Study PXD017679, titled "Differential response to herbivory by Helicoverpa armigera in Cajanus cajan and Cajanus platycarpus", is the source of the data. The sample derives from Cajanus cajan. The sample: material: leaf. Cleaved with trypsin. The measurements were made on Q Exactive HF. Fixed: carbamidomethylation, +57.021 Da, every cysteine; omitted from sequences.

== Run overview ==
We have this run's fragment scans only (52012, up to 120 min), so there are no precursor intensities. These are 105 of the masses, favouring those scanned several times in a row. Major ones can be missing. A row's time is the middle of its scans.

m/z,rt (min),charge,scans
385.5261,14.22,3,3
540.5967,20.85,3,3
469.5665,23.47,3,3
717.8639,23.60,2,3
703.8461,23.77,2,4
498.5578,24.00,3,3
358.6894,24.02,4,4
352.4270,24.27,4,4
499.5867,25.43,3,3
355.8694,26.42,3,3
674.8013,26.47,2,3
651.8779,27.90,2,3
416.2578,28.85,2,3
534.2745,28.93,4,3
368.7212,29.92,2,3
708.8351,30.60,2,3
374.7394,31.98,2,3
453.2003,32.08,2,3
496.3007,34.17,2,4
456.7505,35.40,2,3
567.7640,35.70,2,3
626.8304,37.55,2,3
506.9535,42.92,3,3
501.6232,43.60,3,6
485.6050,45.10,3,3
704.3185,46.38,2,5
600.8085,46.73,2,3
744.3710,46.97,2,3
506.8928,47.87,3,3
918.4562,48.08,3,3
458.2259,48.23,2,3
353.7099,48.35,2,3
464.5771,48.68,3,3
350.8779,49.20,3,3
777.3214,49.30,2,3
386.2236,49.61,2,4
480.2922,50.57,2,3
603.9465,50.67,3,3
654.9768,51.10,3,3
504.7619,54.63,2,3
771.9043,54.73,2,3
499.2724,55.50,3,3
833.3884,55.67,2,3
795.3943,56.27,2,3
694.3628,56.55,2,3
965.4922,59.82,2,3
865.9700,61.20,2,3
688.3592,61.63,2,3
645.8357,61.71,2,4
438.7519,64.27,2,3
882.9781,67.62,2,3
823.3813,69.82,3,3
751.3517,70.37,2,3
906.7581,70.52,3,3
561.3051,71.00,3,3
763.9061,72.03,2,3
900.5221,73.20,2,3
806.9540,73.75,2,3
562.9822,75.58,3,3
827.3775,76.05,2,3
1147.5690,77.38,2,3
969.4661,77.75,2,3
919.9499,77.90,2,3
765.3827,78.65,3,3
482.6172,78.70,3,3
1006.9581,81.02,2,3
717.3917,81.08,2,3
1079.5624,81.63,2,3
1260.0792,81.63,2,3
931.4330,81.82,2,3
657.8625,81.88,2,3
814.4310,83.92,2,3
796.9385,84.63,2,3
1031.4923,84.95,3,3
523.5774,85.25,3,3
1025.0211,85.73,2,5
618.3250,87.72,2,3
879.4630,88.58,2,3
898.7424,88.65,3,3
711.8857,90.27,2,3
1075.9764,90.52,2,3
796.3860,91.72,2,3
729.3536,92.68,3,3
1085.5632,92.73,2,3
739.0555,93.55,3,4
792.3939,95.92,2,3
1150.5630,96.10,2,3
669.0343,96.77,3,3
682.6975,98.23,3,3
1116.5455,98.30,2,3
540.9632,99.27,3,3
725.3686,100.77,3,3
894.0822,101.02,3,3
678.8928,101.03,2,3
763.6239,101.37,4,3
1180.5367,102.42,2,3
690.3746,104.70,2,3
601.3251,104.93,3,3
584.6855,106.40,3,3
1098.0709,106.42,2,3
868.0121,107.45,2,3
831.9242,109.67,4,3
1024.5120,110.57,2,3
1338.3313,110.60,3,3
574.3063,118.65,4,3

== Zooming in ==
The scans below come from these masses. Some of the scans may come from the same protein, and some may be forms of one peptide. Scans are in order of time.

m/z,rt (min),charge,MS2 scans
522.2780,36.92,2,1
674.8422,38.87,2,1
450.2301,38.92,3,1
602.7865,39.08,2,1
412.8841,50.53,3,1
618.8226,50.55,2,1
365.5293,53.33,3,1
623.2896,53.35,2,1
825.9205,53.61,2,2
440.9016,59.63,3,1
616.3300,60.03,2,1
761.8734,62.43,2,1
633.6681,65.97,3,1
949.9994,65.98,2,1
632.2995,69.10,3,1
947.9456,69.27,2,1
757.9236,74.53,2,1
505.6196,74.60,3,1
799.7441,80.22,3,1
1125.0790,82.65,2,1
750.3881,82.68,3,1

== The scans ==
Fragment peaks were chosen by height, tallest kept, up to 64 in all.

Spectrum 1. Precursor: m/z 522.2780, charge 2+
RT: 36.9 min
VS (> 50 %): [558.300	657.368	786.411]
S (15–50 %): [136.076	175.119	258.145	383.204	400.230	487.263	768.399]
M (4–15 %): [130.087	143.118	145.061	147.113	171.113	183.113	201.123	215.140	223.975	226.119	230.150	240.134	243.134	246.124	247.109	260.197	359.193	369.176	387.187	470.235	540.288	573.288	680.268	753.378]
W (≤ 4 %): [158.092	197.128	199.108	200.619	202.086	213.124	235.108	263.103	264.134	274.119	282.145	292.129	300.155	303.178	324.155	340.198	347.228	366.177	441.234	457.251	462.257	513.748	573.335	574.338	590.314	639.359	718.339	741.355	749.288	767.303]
ID: SGIEVASPQR, high
Fragment assignments:
y5 558.300
y7 786.411
y6 657.368
y4 487.263
y3 400.230
b3 258.145
y1 175.119
y3-NH3 383.204
y7-H2O 768.399
b4 387.187
IE internal 243.134
b4-H2O 369.176
GI-CO internal 143.118
PQ internal 226.119
y5-H2O 540.288
y4-NH3 470.235
IE-CO internal 215.140
b3-H2O 240.134
a4 359.193
GI internal 171.113
b2 145.061
a3 230.150
GIE-H2O internal 282.145
y1-NH3 158.092
y2 303.178
y6-H2O 639.359
GIE internal 300.155

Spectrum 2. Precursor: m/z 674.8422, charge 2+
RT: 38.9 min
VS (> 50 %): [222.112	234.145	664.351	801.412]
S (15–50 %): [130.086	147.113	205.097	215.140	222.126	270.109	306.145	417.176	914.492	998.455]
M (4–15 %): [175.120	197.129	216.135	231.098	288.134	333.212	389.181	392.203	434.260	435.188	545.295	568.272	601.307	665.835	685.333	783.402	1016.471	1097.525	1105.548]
ID: FGTEIHTETVSK, high
Fragment assignments:
y7 801.412
y2 234.145
y6 664.351
y8 914.492
y1 147.113
b4-H2O 417.176
b2 205.097
y1-NH3 130.086
b9-H2O 998.455
b3 306.145
y4 434.260
b3-H2O 288.134
y7-H2O 783.402
b9 1016.471
TE internal 231.098
y2-H2O 216.135
b6 685.333
b4 435.188
y11^2 601.307
precursor-H2O^2 665.835
b10-H2O 1097.525
y7-H2O^2 392.203
y3 333.212
y5-H2O 545.295

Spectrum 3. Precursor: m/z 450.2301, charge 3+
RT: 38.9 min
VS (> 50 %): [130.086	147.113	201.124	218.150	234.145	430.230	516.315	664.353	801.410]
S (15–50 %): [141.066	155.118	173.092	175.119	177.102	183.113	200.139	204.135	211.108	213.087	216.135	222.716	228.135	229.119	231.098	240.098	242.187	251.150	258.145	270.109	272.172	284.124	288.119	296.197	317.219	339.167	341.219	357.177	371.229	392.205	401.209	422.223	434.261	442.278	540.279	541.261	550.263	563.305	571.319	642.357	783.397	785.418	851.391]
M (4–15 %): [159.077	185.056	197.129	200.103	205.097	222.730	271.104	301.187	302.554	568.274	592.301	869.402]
Same neutral mass as scan 2, at another charge and at about the same time. The peaks in common include scan 2's b2, y1, y2, y4, y6 and y7.
ID: FGTEIHTETVSK, high
Fragment assignments:
y7 801.410
y2 234.145
y6 664.353
y1-NH3 130.086
y1 147.113
GTE-H2O internal 270.109
y7^2 401.209
y2-H2O 216.135
a2 177.102
y7-H2O^2 392.205
GTE internal 288.119
y4 434.261
y7-H2O 783.397
y5 563.305
b2 205.097
y11-H2O^2 592.301

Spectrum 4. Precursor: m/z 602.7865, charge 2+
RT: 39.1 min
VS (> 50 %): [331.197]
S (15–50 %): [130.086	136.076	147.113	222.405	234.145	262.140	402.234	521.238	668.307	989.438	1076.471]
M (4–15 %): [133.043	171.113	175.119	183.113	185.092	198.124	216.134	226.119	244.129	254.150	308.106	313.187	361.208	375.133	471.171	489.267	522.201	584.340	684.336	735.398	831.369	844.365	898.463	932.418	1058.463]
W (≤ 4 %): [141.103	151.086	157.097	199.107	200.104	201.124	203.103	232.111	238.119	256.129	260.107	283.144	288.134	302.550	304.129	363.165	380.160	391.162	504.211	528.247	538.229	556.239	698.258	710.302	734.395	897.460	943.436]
ID: KSGTYFCVDK, high
Fragment assignments:
y9 1076.471
y1 147.113
y2 262.140
y4 521.238
y8 989.438
y1-NH3 130.086
imm(Y) 136.076
y5 668.307
y6 831.369
b9 1058.463
b2 216.134
y3 361.208
y7 932.418
CVD internal 375.133
FC internal 308.106
b6 684.336
imm(C(cam)) 133.043
b7 844.365
YFC internal 471.171
y2-H2O 244.129
FCVD internal 522.201
b2-H2O 198.124
b3-NH3 256.129
b8 943.436
b2-NH3 199.107
CV internal 260.107
y4-NH3 504.211
CV-CO internal 232.111

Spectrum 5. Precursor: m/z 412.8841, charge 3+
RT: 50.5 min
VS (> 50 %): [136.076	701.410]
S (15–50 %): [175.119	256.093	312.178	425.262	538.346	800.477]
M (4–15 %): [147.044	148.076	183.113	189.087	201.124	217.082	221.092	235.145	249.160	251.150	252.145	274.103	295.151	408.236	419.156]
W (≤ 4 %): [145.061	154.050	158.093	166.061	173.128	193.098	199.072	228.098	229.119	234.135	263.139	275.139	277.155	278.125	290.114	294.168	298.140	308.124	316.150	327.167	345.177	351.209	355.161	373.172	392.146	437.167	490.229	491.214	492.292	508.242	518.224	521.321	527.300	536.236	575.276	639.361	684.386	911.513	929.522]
ID: YGSEVYIIHR, high
Fragment assignments:
imm(Y) 136.076
y5 701.410
y3 425.262
y1 175.119
y4 538.346
y2 312.178
y6 800.477
GSE-H2O internal 256.093
SE internal 217.082
y2-NH3 295.151
GSE internal 274.103
SE-CO internal 189.087
YI-CO internal 249.160
b2 221.092
b4-H2O 419.156
VY-CO internal 235.145
EV-CO internal 201.124
y3-NH3 408.236
IH internal 251.150
GS internal 145.061
SEV internal 316.150
y7 929.522
b3-H2O 290.114
y4-NH3 521.321
SE-H2O internal 199.072
y1-NH3 158.093
GSEV internal 373.172
EV internal 229.119
a5 508.242
a2 193.098
b4 437.167
b5-H2O 518.224
b5 536.236
VY internal 263.139
y2-H2O 294.168
b3 308.124
YI internal 277.155
y5-NH3 684.386
SEV-H2O internal 298.140
y7-H2O 911.513
y5^2 351.209
YIIH internal 527.300

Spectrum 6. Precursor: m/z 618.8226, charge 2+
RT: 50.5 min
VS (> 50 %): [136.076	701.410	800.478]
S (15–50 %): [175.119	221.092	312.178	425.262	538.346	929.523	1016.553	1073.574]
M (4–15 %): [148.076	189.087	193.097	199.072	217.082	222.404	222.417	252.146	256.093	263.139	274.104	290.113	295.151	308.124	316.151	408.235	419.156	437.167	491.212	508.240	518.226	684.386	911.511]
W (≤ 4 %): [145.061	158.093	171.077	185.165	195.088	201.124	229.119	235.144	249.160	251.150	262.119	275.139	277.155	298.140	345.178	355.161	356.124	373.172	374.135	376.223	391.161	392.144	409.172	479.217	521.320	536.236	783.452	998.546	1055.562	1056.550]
Same neutral mass as scan 5, in a different charge state and at about the same time. Recurring here: that scan's b5, y1, y2, y3, y4, y5, y6 and y7.
ID: YGSEVYIIHR, high
Fragment assignments:
y5 701.410
imm(Y) 136.076
y6 800.478
y9 1073.574
y4 538.346
y1 175.119
y3 425.262
b2 221.092
y8 1016.553
y7 929.523
y2 312.178
SE internal 217.082
y2-NH3 295.151
b3-H2O 290.113
b4-H2O 419.156
b3 308.124
GSE-H2O internal 256.093
a2 193.097
GSE internal 274.104
SEV internal 316.151
b4 437.167
y3-NH3 408.235
a5 508.240
y5-NH3 684.386
SE-CO internal 189.087
b5-H2O 518.226
SE-H2O internal 199.072
VY internal 263.139
y7-H2O 911.511
VY-CO internal 235.144
y1-NH3 158.093
GSEV internal 373.172
SEV-H2O internal 298.140
a4 409.172
EV internal 229.119
EV-CO internal 201.124
b5 536.236
IH internal 251.150
GS internal 145.061
y4-NH3 521.320
y9-H2O 1055.562
y6-NH3 783.452
VYI internal 376.223
YI-CO internal 249.160
y8-H2O 998.546
YI internal 277.155
SEVY internal 479.217
y9-NH3 1056.550

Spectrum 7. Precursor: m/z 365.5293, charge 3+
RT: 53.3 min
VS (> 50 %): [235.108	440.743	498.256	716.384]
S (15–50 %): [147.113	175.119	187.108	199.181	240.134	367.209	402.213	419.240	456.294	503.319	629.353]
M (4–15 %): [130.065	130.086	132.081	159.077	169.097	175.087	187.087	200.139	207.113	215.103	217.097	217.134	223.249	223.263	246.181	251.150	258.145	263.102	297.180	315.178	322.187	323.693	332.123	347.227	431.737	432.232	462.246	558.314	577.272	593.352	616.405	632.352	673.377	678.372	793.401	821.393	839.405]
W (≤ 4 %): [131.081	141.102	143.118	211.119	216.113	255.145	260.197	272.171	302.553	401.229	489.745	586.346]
ID: VDFSARPFR, high
Fragment assignments:
y7^2 440.743
y6-NH3 716.384
FS internal 235.108
y8^2 498.256
y1 175.119
y3 419.240
y5-NH3 629.353
y6^2 367.209
y3-NH3 402.213
a2 187.108
y4-NH3 558.314
DF internal 263.102
FS-H2O internal 217.097
FS-CO internal 207.113
b2 215.103
y5-NH3^2 315.178
FSAR internal 462.246
y7-H2O^2 431.737
SA internal 159.077
y7-NH3^2 432.232
y5^2 323.693
y2 322.187
SA-CO internal 131.081
y8-NH3^2 489.745
y3-H2O 401.229

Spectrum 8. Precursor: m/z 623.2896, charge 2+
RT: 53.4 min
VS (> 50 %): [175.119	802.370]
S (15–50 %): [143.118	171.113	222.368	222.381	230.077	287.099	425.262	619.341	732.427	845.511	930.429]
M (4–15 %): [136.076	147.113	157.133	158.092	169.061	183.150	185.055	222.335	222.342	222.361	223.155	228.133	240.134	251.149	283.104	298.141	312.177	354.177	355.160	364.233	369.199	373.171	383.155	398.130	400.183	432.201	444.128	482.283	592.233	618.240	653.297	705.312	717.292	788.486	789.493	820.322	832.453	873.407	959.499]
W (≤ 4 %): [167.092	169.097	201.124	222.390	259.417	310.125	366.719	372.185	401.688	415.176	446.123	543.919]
ID: DSLGAPLCPCR, high
Fragment assignments:
y6 802.370
y1 175.119
y8 930.429
b4-H2O 355.160
y3 432.201
y1-NH3 158.092
y4 592.233
b3-H2O 298.141
b4 373.171
y7 873.407
y5 705.312
b2-H2O 185.055
y6^2 401.688
y3-NH3 415.176

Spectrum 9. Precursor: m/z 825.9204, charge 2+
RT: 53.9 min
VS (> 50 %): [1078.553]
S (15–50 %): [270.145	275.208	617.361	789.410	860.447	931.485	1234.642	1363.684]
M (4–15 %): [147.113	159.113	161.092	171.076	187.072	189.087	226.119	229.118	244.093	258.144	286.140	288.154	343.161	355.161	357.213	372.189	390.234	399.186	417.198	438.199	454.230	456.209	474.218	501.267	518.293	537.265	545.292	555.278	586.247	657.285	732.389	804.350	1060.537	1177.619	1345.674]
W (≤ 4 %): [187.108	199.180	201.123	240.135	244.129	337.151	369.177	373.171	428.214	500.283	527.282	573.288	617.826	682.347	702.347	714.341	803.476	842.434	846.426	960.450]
ID: TSVEGVFAAGDVQDKK, high
Fragment assignments:
y10 1078.553
y9 931.485
y12 1234.642
y8 860.447
y7 789.410
b3-H2O 270.145
y13 1363.684
y5 617.361
y2 275.208
VEG internal 286.140
b5-H2O 456.209
y11 1177.619
b2 189.087
b6-H2O 555.278
VE internal 229.118
y4 518.293
y6 732.389
y3 390.234
b3 288.154
b5 474.218
b2-H2O 171.076
y4-NH3 501.267
y10-H2O 1060.537
a2 161.092
y13-H2O 1345.674
a6 545.292
b4-H2O 399.186
QDK internal 372.189
EG internal 187.072
QD internal 244.093
y1 147.113
b4 417.198
SV-CO internal 159.113
DVQ internal 343.161
b6 573.288
y12^2 617.826
SV internal 187.108
VE-CO internal 201.123
DK internal 244.129
y4-H2O 500.283
SVEG internal 373.171
y13^2 682.347
b7-H2O 702.347
y8-H2O 842.434

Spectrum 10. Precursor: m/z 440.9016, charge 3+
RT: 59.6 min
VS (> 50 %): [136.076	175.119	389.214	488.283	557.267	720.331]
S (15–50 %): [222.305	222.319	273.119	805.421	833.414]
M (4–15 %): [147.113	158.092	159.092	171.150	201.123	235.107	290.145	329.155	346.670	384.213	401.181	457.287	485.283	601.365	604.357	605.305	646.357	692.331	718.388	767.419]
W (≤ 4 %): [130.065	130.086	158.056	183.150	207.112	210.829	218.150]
ID: DIRGDYLVVDR, high
Fragment assignments:
b5 557.267
y4 488.283
y3 389.214
y1 175.119
b6 720.331
imm(Y) 136.076
a7 805.421
b7 833.414
y2-NH3 273.119
y1-NH3 158.092
y2 290.145
a6 692.331
a2 201.123
y5 601.365
RGD internal 329.155

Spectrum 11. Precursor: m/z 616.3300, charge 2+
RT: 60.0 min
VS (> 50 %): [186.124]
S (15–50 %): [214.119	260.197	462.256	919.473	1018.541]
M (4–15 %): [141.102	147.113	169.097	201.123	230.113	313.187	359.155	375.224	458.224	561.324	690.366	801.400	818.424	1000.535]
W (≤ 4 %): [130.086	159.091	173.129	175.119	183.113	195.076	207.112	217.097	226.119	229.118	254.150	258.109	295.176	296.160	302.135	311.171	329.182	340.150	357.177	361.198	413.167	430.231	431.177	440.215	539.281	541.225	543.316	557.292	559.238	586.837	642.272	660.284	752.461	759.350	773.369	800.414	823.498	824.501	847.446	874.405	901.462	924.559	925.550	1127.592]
ID: NVVTQEVSDLK, high
Fragment assignments:
a2 186.124
y9 1018.541
y8 919.473
b2 214.119
y4 462.256
y2 260.197
y6 690.366
VTQE internal 458.224
y5 561.324
TQE internal 359.155
b3 313.187
TQ internal 230.113
y7 818.424
y1 147.113
VT internal 201.123
y7-NH3 801.400
y3 375.224
y9-H2O 1000.535
QE internal 258.109
y7-H2O 800.414
y1-NH3 130.086
y8-H2O 901.462
QEV internal 357.177
VTQ-H2O internal 311.171
VT-CO internal 173.129
EVSD internal 431.177
VT-H2O internal 183.113
b3-NH3 296.160
b3-H2O 295.176
y5-H2O 543.316
VTQ internal 329.182
VSD internal 302.135
EV internal 229.118

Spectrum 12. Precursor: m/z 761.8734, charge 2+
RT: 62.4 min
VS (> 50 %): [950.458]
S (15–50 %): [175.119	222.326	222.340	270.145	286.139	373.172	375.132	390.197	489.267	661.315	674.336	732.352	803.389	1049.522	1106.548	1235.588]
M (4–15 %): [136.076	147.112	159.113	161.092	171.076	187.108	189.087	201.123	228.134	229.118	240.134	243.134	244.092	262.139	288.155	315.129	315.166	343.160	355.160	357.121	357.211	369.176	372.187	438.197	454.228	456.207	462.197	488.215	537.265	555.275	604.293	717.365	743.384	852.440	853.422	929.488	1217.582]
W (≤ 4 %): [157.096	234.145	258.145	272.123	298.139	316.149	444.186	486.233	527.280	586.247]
Relative to scan 9, the neutral mass is about 128.09 Da lighter. Shared peaks include that scan's b2, b3 and y1. Shifted by that mass: scan 9's y3 to 262.139 (y2 here), y4 to 390.197 (y3 here), y5 to 489.267 (y4 here), y6 to 604.293 (y5 here), y7 to 661.315 (y6 here).
ID: TSVEGVFAAGDVQDK, high
Fragment assignments:
y9 950.458
y8 803.389
y7 732.352
y11 1106.548
b3-H2O 270.145
y6 661.315
y4 489.267
y12 1235.588
y10 1049.522
VEG internal 286.139
y3 390.197
y3-NH3 373.172
b5-H2O 456.207
b2 189.087
y3-H2O 372.187
DVQ internal 343.160
VE internal 229.118
y2 262.139
b2-H2O 171.076
QD internal 244.092
VE-CO internal 201.123
SV internal 187.108
AAGD internal 315.129
b3 288.155
y5 604.293
a2 161.092
y12-H2O 1217.582
y1 147.112
SV-CO internal 159.113
b6-H2O 555.275
VQ internal 228.134
SVE internal 316.149
GV internal 157.096
SVE-H2O internal 298.139
GDV internal 272.123

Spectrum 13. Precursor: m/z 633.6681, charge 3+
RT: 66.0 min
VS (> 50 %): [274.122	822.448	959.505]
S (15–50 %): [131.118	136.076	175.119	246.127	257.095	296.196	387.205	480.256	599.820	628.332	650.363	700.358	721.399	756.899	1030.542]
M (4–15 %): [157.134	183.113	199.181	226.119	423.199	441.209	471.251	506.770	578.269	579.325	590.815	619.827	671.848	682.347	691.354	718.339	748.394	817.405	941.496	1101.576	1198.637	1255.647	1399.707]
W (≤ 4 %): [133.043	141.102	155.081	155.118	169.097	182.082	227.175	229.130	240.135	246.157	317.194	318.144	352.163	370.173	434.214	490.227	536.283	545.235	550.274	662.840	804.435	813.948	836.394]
ID: LCIIGSGPAAHTAAVYAAR, high
Fragment assignments:
b2 274.122
y9 959.505
y8 822.448
a2 246.127
y7 721.399
y15^2 700.358
y10 1030.542
y16^2 756.899
b3 387.205
y4 480.256
imm(Y) 136.076
y1 175.119
y6 650.363
y13^2 628.332
y12^2 599.820
y15-H2O^2 691.354
y12 1198.637
y15 1399.707
II-CO internal 199.181
y11 1101.576
y9-H2O^2 471.251
y9-H2O 941.496
y14^2 671.848
y5 579.325
GPA internal 226.119
y13 1255.647
y12-H2O^2 590.815
y10-H2O^2 506.770
y8-H2O 804.435
y3 317.194
II internal 227.175
PA internal 169.097
y14-H2O^2 662.840
imm(C(cam)) 133.043
y2-NH3 229.130
PAA internal 240.135
GP internal 155.081
PA-CO internal 141.102
y2 246.157

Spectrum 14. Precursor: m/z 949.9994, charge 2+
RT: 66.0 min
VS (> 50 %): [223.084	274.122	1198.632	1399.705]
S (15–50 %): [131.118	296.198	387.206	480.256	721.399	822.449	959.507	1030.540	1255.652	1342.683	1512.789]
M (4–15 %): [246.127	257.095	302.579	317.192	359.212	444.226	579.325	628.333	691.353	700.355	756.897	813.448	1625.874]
Same neutral mass as scan 13, in a different charge state and at about the same time. The peaks in common include scan 13's y9, y10, y12, y13, y13^2, y15, y15^2 and y16^2.
ID: LCIIGSGPAAHTAAVYAAR, high
Fragment assignments:
y15 1399.705
b2 274.122
y12 1198.632
y13 1255.652
y16 1512.789
y9 959.507
b3 387.206
y8 822.449
y14 1342.683
y10 1030.540
y4 480.256
y7 721.399
y17 1625.874
a2 246.127
y15^2 700.355
y5 579.325
y15-H2O^2 691.353
y17^2 813.448
a3 359.212
y16^2 756.897
y13^2 628.333
y3 317.192
CIIG internal 444.226

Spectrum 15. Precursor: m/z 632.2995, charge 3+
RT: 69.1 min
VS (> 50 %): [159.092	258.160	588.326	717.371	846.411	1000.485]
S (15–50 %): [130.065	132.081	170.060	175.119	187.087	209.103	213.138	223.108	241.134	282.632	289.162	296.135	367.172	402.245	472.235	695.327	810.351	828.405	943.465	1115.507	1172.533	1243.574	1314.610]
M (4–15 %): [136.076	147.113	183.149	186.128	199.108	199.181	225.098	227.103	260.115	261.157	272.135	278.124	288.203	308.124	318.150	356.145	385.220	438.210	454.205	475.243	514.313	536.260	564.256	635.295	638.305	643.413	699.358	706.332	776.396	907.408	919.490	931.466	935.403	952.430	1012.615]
ID: RLPFTGSGDGPDGYWNR, high
Fragment assignments:
imm(W) 159.092
y1 175.119
y2 289.162
y6 810.351
y5 695.327
y2-NH3 272.135
imm(Y) 136.076
b9 931.466
y3 475.243
y7^2 454.205
y4 638.305
y7 907.408
b4 514.313

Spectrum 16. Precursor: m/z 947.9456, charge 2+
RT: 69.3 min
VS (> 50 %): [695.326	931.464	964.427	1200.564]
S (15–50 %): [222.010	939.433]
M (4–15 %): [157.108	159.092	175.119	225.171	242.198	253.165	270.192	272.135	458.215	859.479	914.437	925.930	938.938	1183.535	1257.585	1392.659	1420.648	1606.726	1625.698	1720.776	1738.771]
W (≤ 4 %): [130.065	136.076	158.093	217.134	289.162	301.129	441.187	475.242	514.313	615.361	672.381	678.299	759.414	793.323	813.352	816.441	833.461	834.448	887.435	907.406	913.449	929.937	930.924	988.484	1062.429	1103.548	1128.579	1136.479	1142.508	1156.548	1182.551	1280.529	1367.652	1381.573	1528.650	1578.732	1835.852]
Same neutral mass as scan 15, in a different charge state and at about the same time. Recurring here: that scan's b4, b9, y1, y2, y3, y5 and y7.
ID: RLPFTGSGDGPDGYWNR, high
Fragment assignments:
y5 695.326
b9 931.464
y8 964.427
b12 1200.564
precursor-NH3^2 939.433
y15 1625.698
y1 175.119
b9-NH3 914.437
precursor-H2O^2 938.938
b14 1420.648
imm(W) 159.092
b2 270.192
b12-NH3 1183.535
y2-NH3 272.135
y16 1738.771
a2 242.198
b16 1720.776
y1-H2O 157.108
a14 1392.659
y3-NH3 458.215
b2-NH3 253.165
b13 1257.585
b15 1606.726
y12 1280.529
b10 988.484
b4 514.313
y15^2 813.352
y13 1381.573
y7 907.406
y14 1528.650
y5-NH3 678.299
b12-H2O 1182.551
b5 615.361
b7 759.414
imm(Y) 136.076
y2 289.162
a15 1578.732
y6-NH3 793.323
b8 816.441
WN internal 301.129
b9-H2O 913.449
y3 475.242
y10 1136.479
y9-NH3 1062.429
y1-NH3 158.093
b6 672.381

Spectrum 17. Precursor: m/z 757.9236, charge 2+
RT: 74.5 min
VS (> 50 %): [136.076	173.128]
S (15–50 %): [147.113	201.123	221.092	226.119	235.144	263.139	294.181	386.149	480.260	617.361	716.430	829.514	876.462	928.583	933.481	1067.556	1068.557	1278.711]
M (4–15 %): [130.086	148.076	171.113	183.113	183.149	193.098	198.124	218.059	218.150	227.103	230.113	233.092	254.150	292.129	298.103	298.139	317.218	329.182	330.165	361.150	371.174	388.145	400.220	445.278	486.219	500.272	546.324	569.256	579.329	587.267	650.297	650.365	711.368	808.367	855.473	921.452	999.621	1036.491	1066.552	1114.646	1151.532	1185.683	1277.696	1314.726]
ID: TVEADAVIVATGAVAK, high
Fragment assignments:
a2 173.128
y9 829.514
b2 201.123
y8 716.430
y7 617.361
y1 147.113
y10 928.583
y6 546.324
y14 1314.726
y12 1114.646
b6-H2O 569.256
y1-NH3 130.086
y11 999.621
b3 330.165
y13 1185.683
b2-H2O 183.113
y5 445.278
ATG internal 230.113
VATG internal 329.182
y2 218.150
y3 317.218
b6 587.267

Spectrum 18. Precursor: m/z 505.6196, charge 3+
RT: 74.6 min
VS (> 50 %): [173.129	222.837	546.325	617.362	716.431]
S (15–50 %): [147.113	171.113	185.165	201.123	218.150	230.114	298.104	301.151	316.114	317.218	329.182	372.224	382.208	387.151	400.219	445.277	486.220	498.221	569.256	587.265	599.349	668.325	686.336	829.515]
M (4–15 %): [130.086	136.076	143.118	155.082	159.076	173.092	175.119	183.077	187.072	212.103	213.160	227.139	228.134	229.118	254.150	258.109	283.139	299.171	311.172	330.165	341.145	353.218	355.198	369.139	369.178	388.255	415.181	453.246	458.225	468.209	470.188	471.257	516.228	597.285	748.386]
The same neutral mass as scan 17, in a different charge state and at about the same time. Shared peaks include that scan's y1, y2, y3, y5, y6, y7, y8 and y9.
ID: TVEADAVIVATGAVAK, high
Fragment assignments:
y7 617.362
a2 173.129
y8 716.431
y6 546.325
b6-H2O 569.256
y2 218.150
ATG internal 230.114
ATGA internal 301.151
b2 201.123
b6 587.265
EAD-H2O internal 298.104
y1 147.113
y5 445.277
b7 686.336
b7-H2O 668.325
y9 829.515
y3 317.218
b5-H2O 498.221
EAD internal 316.114
VI-CO internal 185.165
VATG internal 329.182
EADA internal 387.151
AV internal 171.113
y7-H2O 599.349
AV-CO internal 143.118
GAV internal 228.134
ADA internal 258.109
y1-NH3 130.086
TG internal 159.076
VE internal 229.118
y4 388.255
AD internal 187.072
b5 516.228
ATG-H2O internal 212.103
VEAD internal 415.181
AT internal 173.092
VI internal 213.160
AT-H2O internal 155.082
b3 330.165
GAVA internal 299.171

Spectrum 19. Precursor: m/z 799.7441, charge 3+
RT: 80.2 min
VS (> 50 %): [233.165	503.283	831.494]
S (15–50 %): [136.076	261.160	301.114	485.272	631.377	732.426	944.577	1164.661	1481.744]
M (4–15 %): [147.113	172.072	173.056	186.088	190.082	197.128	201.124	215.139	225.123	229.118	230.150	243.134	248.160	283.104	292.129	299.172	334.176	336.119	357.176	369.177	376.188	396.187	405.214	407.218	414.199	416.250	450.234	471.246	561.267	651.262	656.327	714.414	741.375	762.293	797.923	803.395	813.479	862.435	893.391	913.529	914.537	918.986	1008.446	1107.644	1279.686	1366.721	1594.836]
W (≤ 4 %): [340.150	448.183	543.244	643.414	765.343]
ID: FLDGQLELDSDGYIVTKPGTTK, high
Fragment assignments:
y5 503.283
a2 233.165
y8 831.494
y7 732.426
y9 944.577
imm(Y) 136.076
DGQ internal 301.114
y6 631.377
y5-H2O 485.272
b2 261.160
y11 1164.661
y14 1481.744
LE internal 243.134
y13 1366.721
LE-CO internal 215.139
b3 376.188
GQ internal 186.088
y15 1594.836
y2-H2O 230.150
DG internal 173.056
y12 1279.686
LD internal 229.118
y10 1107.644
LE-H2O internal 225.123
LDGQ internal 414.199
y16^2 862.435
PGTT internal 357.176
y15^2 797.923
y1 147.113
y8^2 416.250
y7-H2O 714.414
y8-H2O 813.479
LELD internal 471.246
b5 561.267
b7 803.395
GQL internal 299.172
VT internal 201.124
GYI internal 334.176
y14^2 741.375
DGY internal 336.119
y17^2 918.986
y2 248.160

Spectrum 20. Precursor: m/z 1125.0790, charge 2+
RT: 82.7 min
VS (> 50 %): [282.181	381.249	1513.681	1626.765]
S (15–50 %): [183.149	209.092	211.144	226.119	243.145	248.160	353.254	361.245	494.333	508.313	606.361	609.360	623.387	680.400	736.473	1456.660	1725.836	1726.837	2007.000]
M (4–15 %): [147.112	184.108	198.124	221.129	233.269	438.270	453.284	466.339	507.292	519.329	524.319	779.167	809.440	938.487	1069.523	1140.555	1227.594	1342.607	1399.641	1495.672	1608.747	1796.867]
ID: NKPLAVIGGGDSAMEEATFLTK, high
Fragment assignments:
PLA internal 282.181
y15 1513.681
PLAV internal 381.249
y16 1626.765
PL internal 211.144
y17 iso1 1726.837
y2 248.160
y20 2007.000
b7 736.473
y4 508.313
y17 1725.836
b2 243.145
y14 1456.660
PLAVI internal 494.333
b2-NH3 226.119
PL-CO internal 183.149
b6 623.387
y6 680.400
y3 361.245
y5 609.360
b6-NH3 606.361
y9 1069.523
y7 809.440
y8 938.487
y11 1227.594
y12 1342.607
y13 1399.641
y18 1796.867
b5 524.319
y16-H2O 1608.747
b5-NH3 507.292
y1 147.112
y15-H2O 1495.672
y10 1140.555
b4 453.284

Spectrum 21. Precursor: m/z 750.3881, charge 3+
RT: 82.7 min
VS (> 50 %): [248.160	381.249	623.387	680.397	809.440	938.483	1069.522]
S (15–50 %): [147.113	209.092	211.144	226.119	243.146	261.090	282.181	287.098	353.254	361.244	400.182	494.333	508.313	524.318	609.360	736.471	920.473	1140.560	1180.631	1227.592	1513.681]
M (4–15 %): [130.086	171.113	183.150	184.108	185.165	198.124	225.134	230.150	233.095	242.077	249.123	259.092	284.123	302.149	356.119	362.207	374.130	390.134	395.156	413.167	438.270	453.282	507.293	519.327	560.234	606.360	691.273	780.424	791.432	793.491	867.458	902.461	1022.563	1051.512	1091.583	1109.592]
Same neutral mass as scan 20, at another charge and at about the same time. Recurring here: scan 20's y5, y6, y7, y8, y9, y10, y11 and y15.
ID: NKPLAVIGGGDSAMEEATFLTK, high
Fragment assignments:
y8 938.483
y9 1069.522
b6 623.387
y7 809.440
PLAV internal 381.249
y6 680.397
y2 248.160
PLA internal 282.181
y5 609.360
b7 736.471
y4 508.313
b2-NH3 226.119
y3 361.244
GGGD internal 287.098
b5 524.318
b2 243.146
y8-H2O 920.473
b13 1180.631
y10 1140.560
PLAVI internal 494.333
PL internal 211.144
ME internal 261.090
y1 147.113
y15 1513.681
y11 1227.592
PL-CO internal 183.150
ME-CO internal 233.095
y7-H2O 791.432
b11 1022.563
TF internal 249.123
b5-NH3 507.293
y1-NH3 130.086
b6-NH3 606.360
b8 793.491
y9-H2O 1051.512
EE internal 259.092
AV internal 171.113
y2-H2O 230.150
b2-H2O 225.134
b12 1109.592
b12-H2O 1091.583
TFL internal 362.207
MEE internal 390.134
b4 453.282

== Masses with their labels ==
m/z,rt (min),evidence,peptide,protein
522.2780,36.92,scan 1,SGIEVASPQR,Plastid lipid-associated protein/fibrillin conserved domain-containing protein (A0A151SI55)
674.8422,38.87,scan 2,FGTEIHTETVSK,Thioredoxin reductase (A0A151SKE3)
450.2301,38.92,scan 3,FGTEIHTETVSK,Thioredoxin reductase (A0A151SKE3)
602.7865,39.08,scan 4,KSGTYFCVDK,"Ferredoxin-thioredoxin reductase catalytic chain, chloroplastic (A0A151RBF4)"
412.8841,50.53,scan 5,YGSEVYIIHR,Thioredoxin reductase (A0A151SKE3)
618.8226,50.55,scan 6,YGSEVYIIHR,Thioredoxin reductase (A0A151SKE3)
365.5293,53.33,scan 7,VDFSARPFR,Thioredoxin reductase (A0A151SKE3)
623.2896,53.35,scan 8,DSLGAPLCPCR,"Ferredoxin-thioredoxin reductase catalytic chain, chloroplastic (A0A151RBF4)"
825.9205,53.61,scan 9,TSVEGVFAAGDVQDKK,Thioredoxin reductase (A0A151SKE3)
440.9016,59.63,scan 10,DIRGDYLVVDR,Plastid lipid-associated protein/fibrillin conserved domain-containing protein (A0A151SI55)
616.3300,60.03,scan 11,NVVTQEVSDLK,Thioredoxin reductase (A0A151SKE3)
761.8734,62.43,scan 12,TSVEGVFAAGDVQDK,Thioredoxin reductase (A0A151SKE3)
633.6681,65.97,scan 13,LCIIGSGPAAHTAAVYAAR,Thioredoxin reductase (A0A151SKE3)
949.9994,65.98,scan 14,LCIIGSGPAAHTAAVYAAR,Thioredoxin reductase (A0A151SKE3)
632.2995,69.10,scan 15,RLPFTGSGDGPDGYWNR,Thioredoxin reductase (A0A151SKE3)
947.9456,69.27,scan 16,RLPFTGSGDGPDGYWNR,Thioredoxin reductase (A0A151SKE3)
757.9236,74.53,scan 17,TVEADAVIVATGAVAK,Thioredoxin reductase (A0A151SKE3)
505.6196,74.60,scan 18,TVEADAVIVATGAVAK,Thioredoxin reductase (A0A151SKE3)
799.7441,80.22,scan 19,FLDGQLELDSDGYIVTKPGTTK,Thioredoxin reductase (A0A151SKE3)
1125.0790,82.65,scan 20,NKPLAVIGGGDSAMEEATFLTK,Thioredoxin reductase (A0A151SKE3)
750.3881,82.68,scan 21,NKPLAVIGGGDSAMEEATFLTK,Thioredoxin reductase (A0A151SKE3)

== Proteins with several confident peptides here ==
- Scans 1 and 10: 2 peptides of Plastid lipid-associated protein/fibrillin conserved domain-containing protein (KK1_000668, A0A151SI55). These scans cover residues 73-82 and 181-191 of its 198 residues.
- Scans 2, 3, 5, 6, 7, 9, 11, 12, 13, 14, 15, 16, 17, 18, 19, 20 and 21: 11 peptides of Thioredoxin reductase (KK1_001499, A0A151SKE3). These scans cover residues 11-29, 83-103, 110-142, 159-190, 238-248 and 264-301 of its 314 residues.
- Scans 4 and 8: 2 peptides of Ferredoxin-thioredoxin reductase catalytic chain, chloroplastic (KK1_038874, A0A151RBF4). These scans cover residues 52-61 and 76-86 of its 144 residues.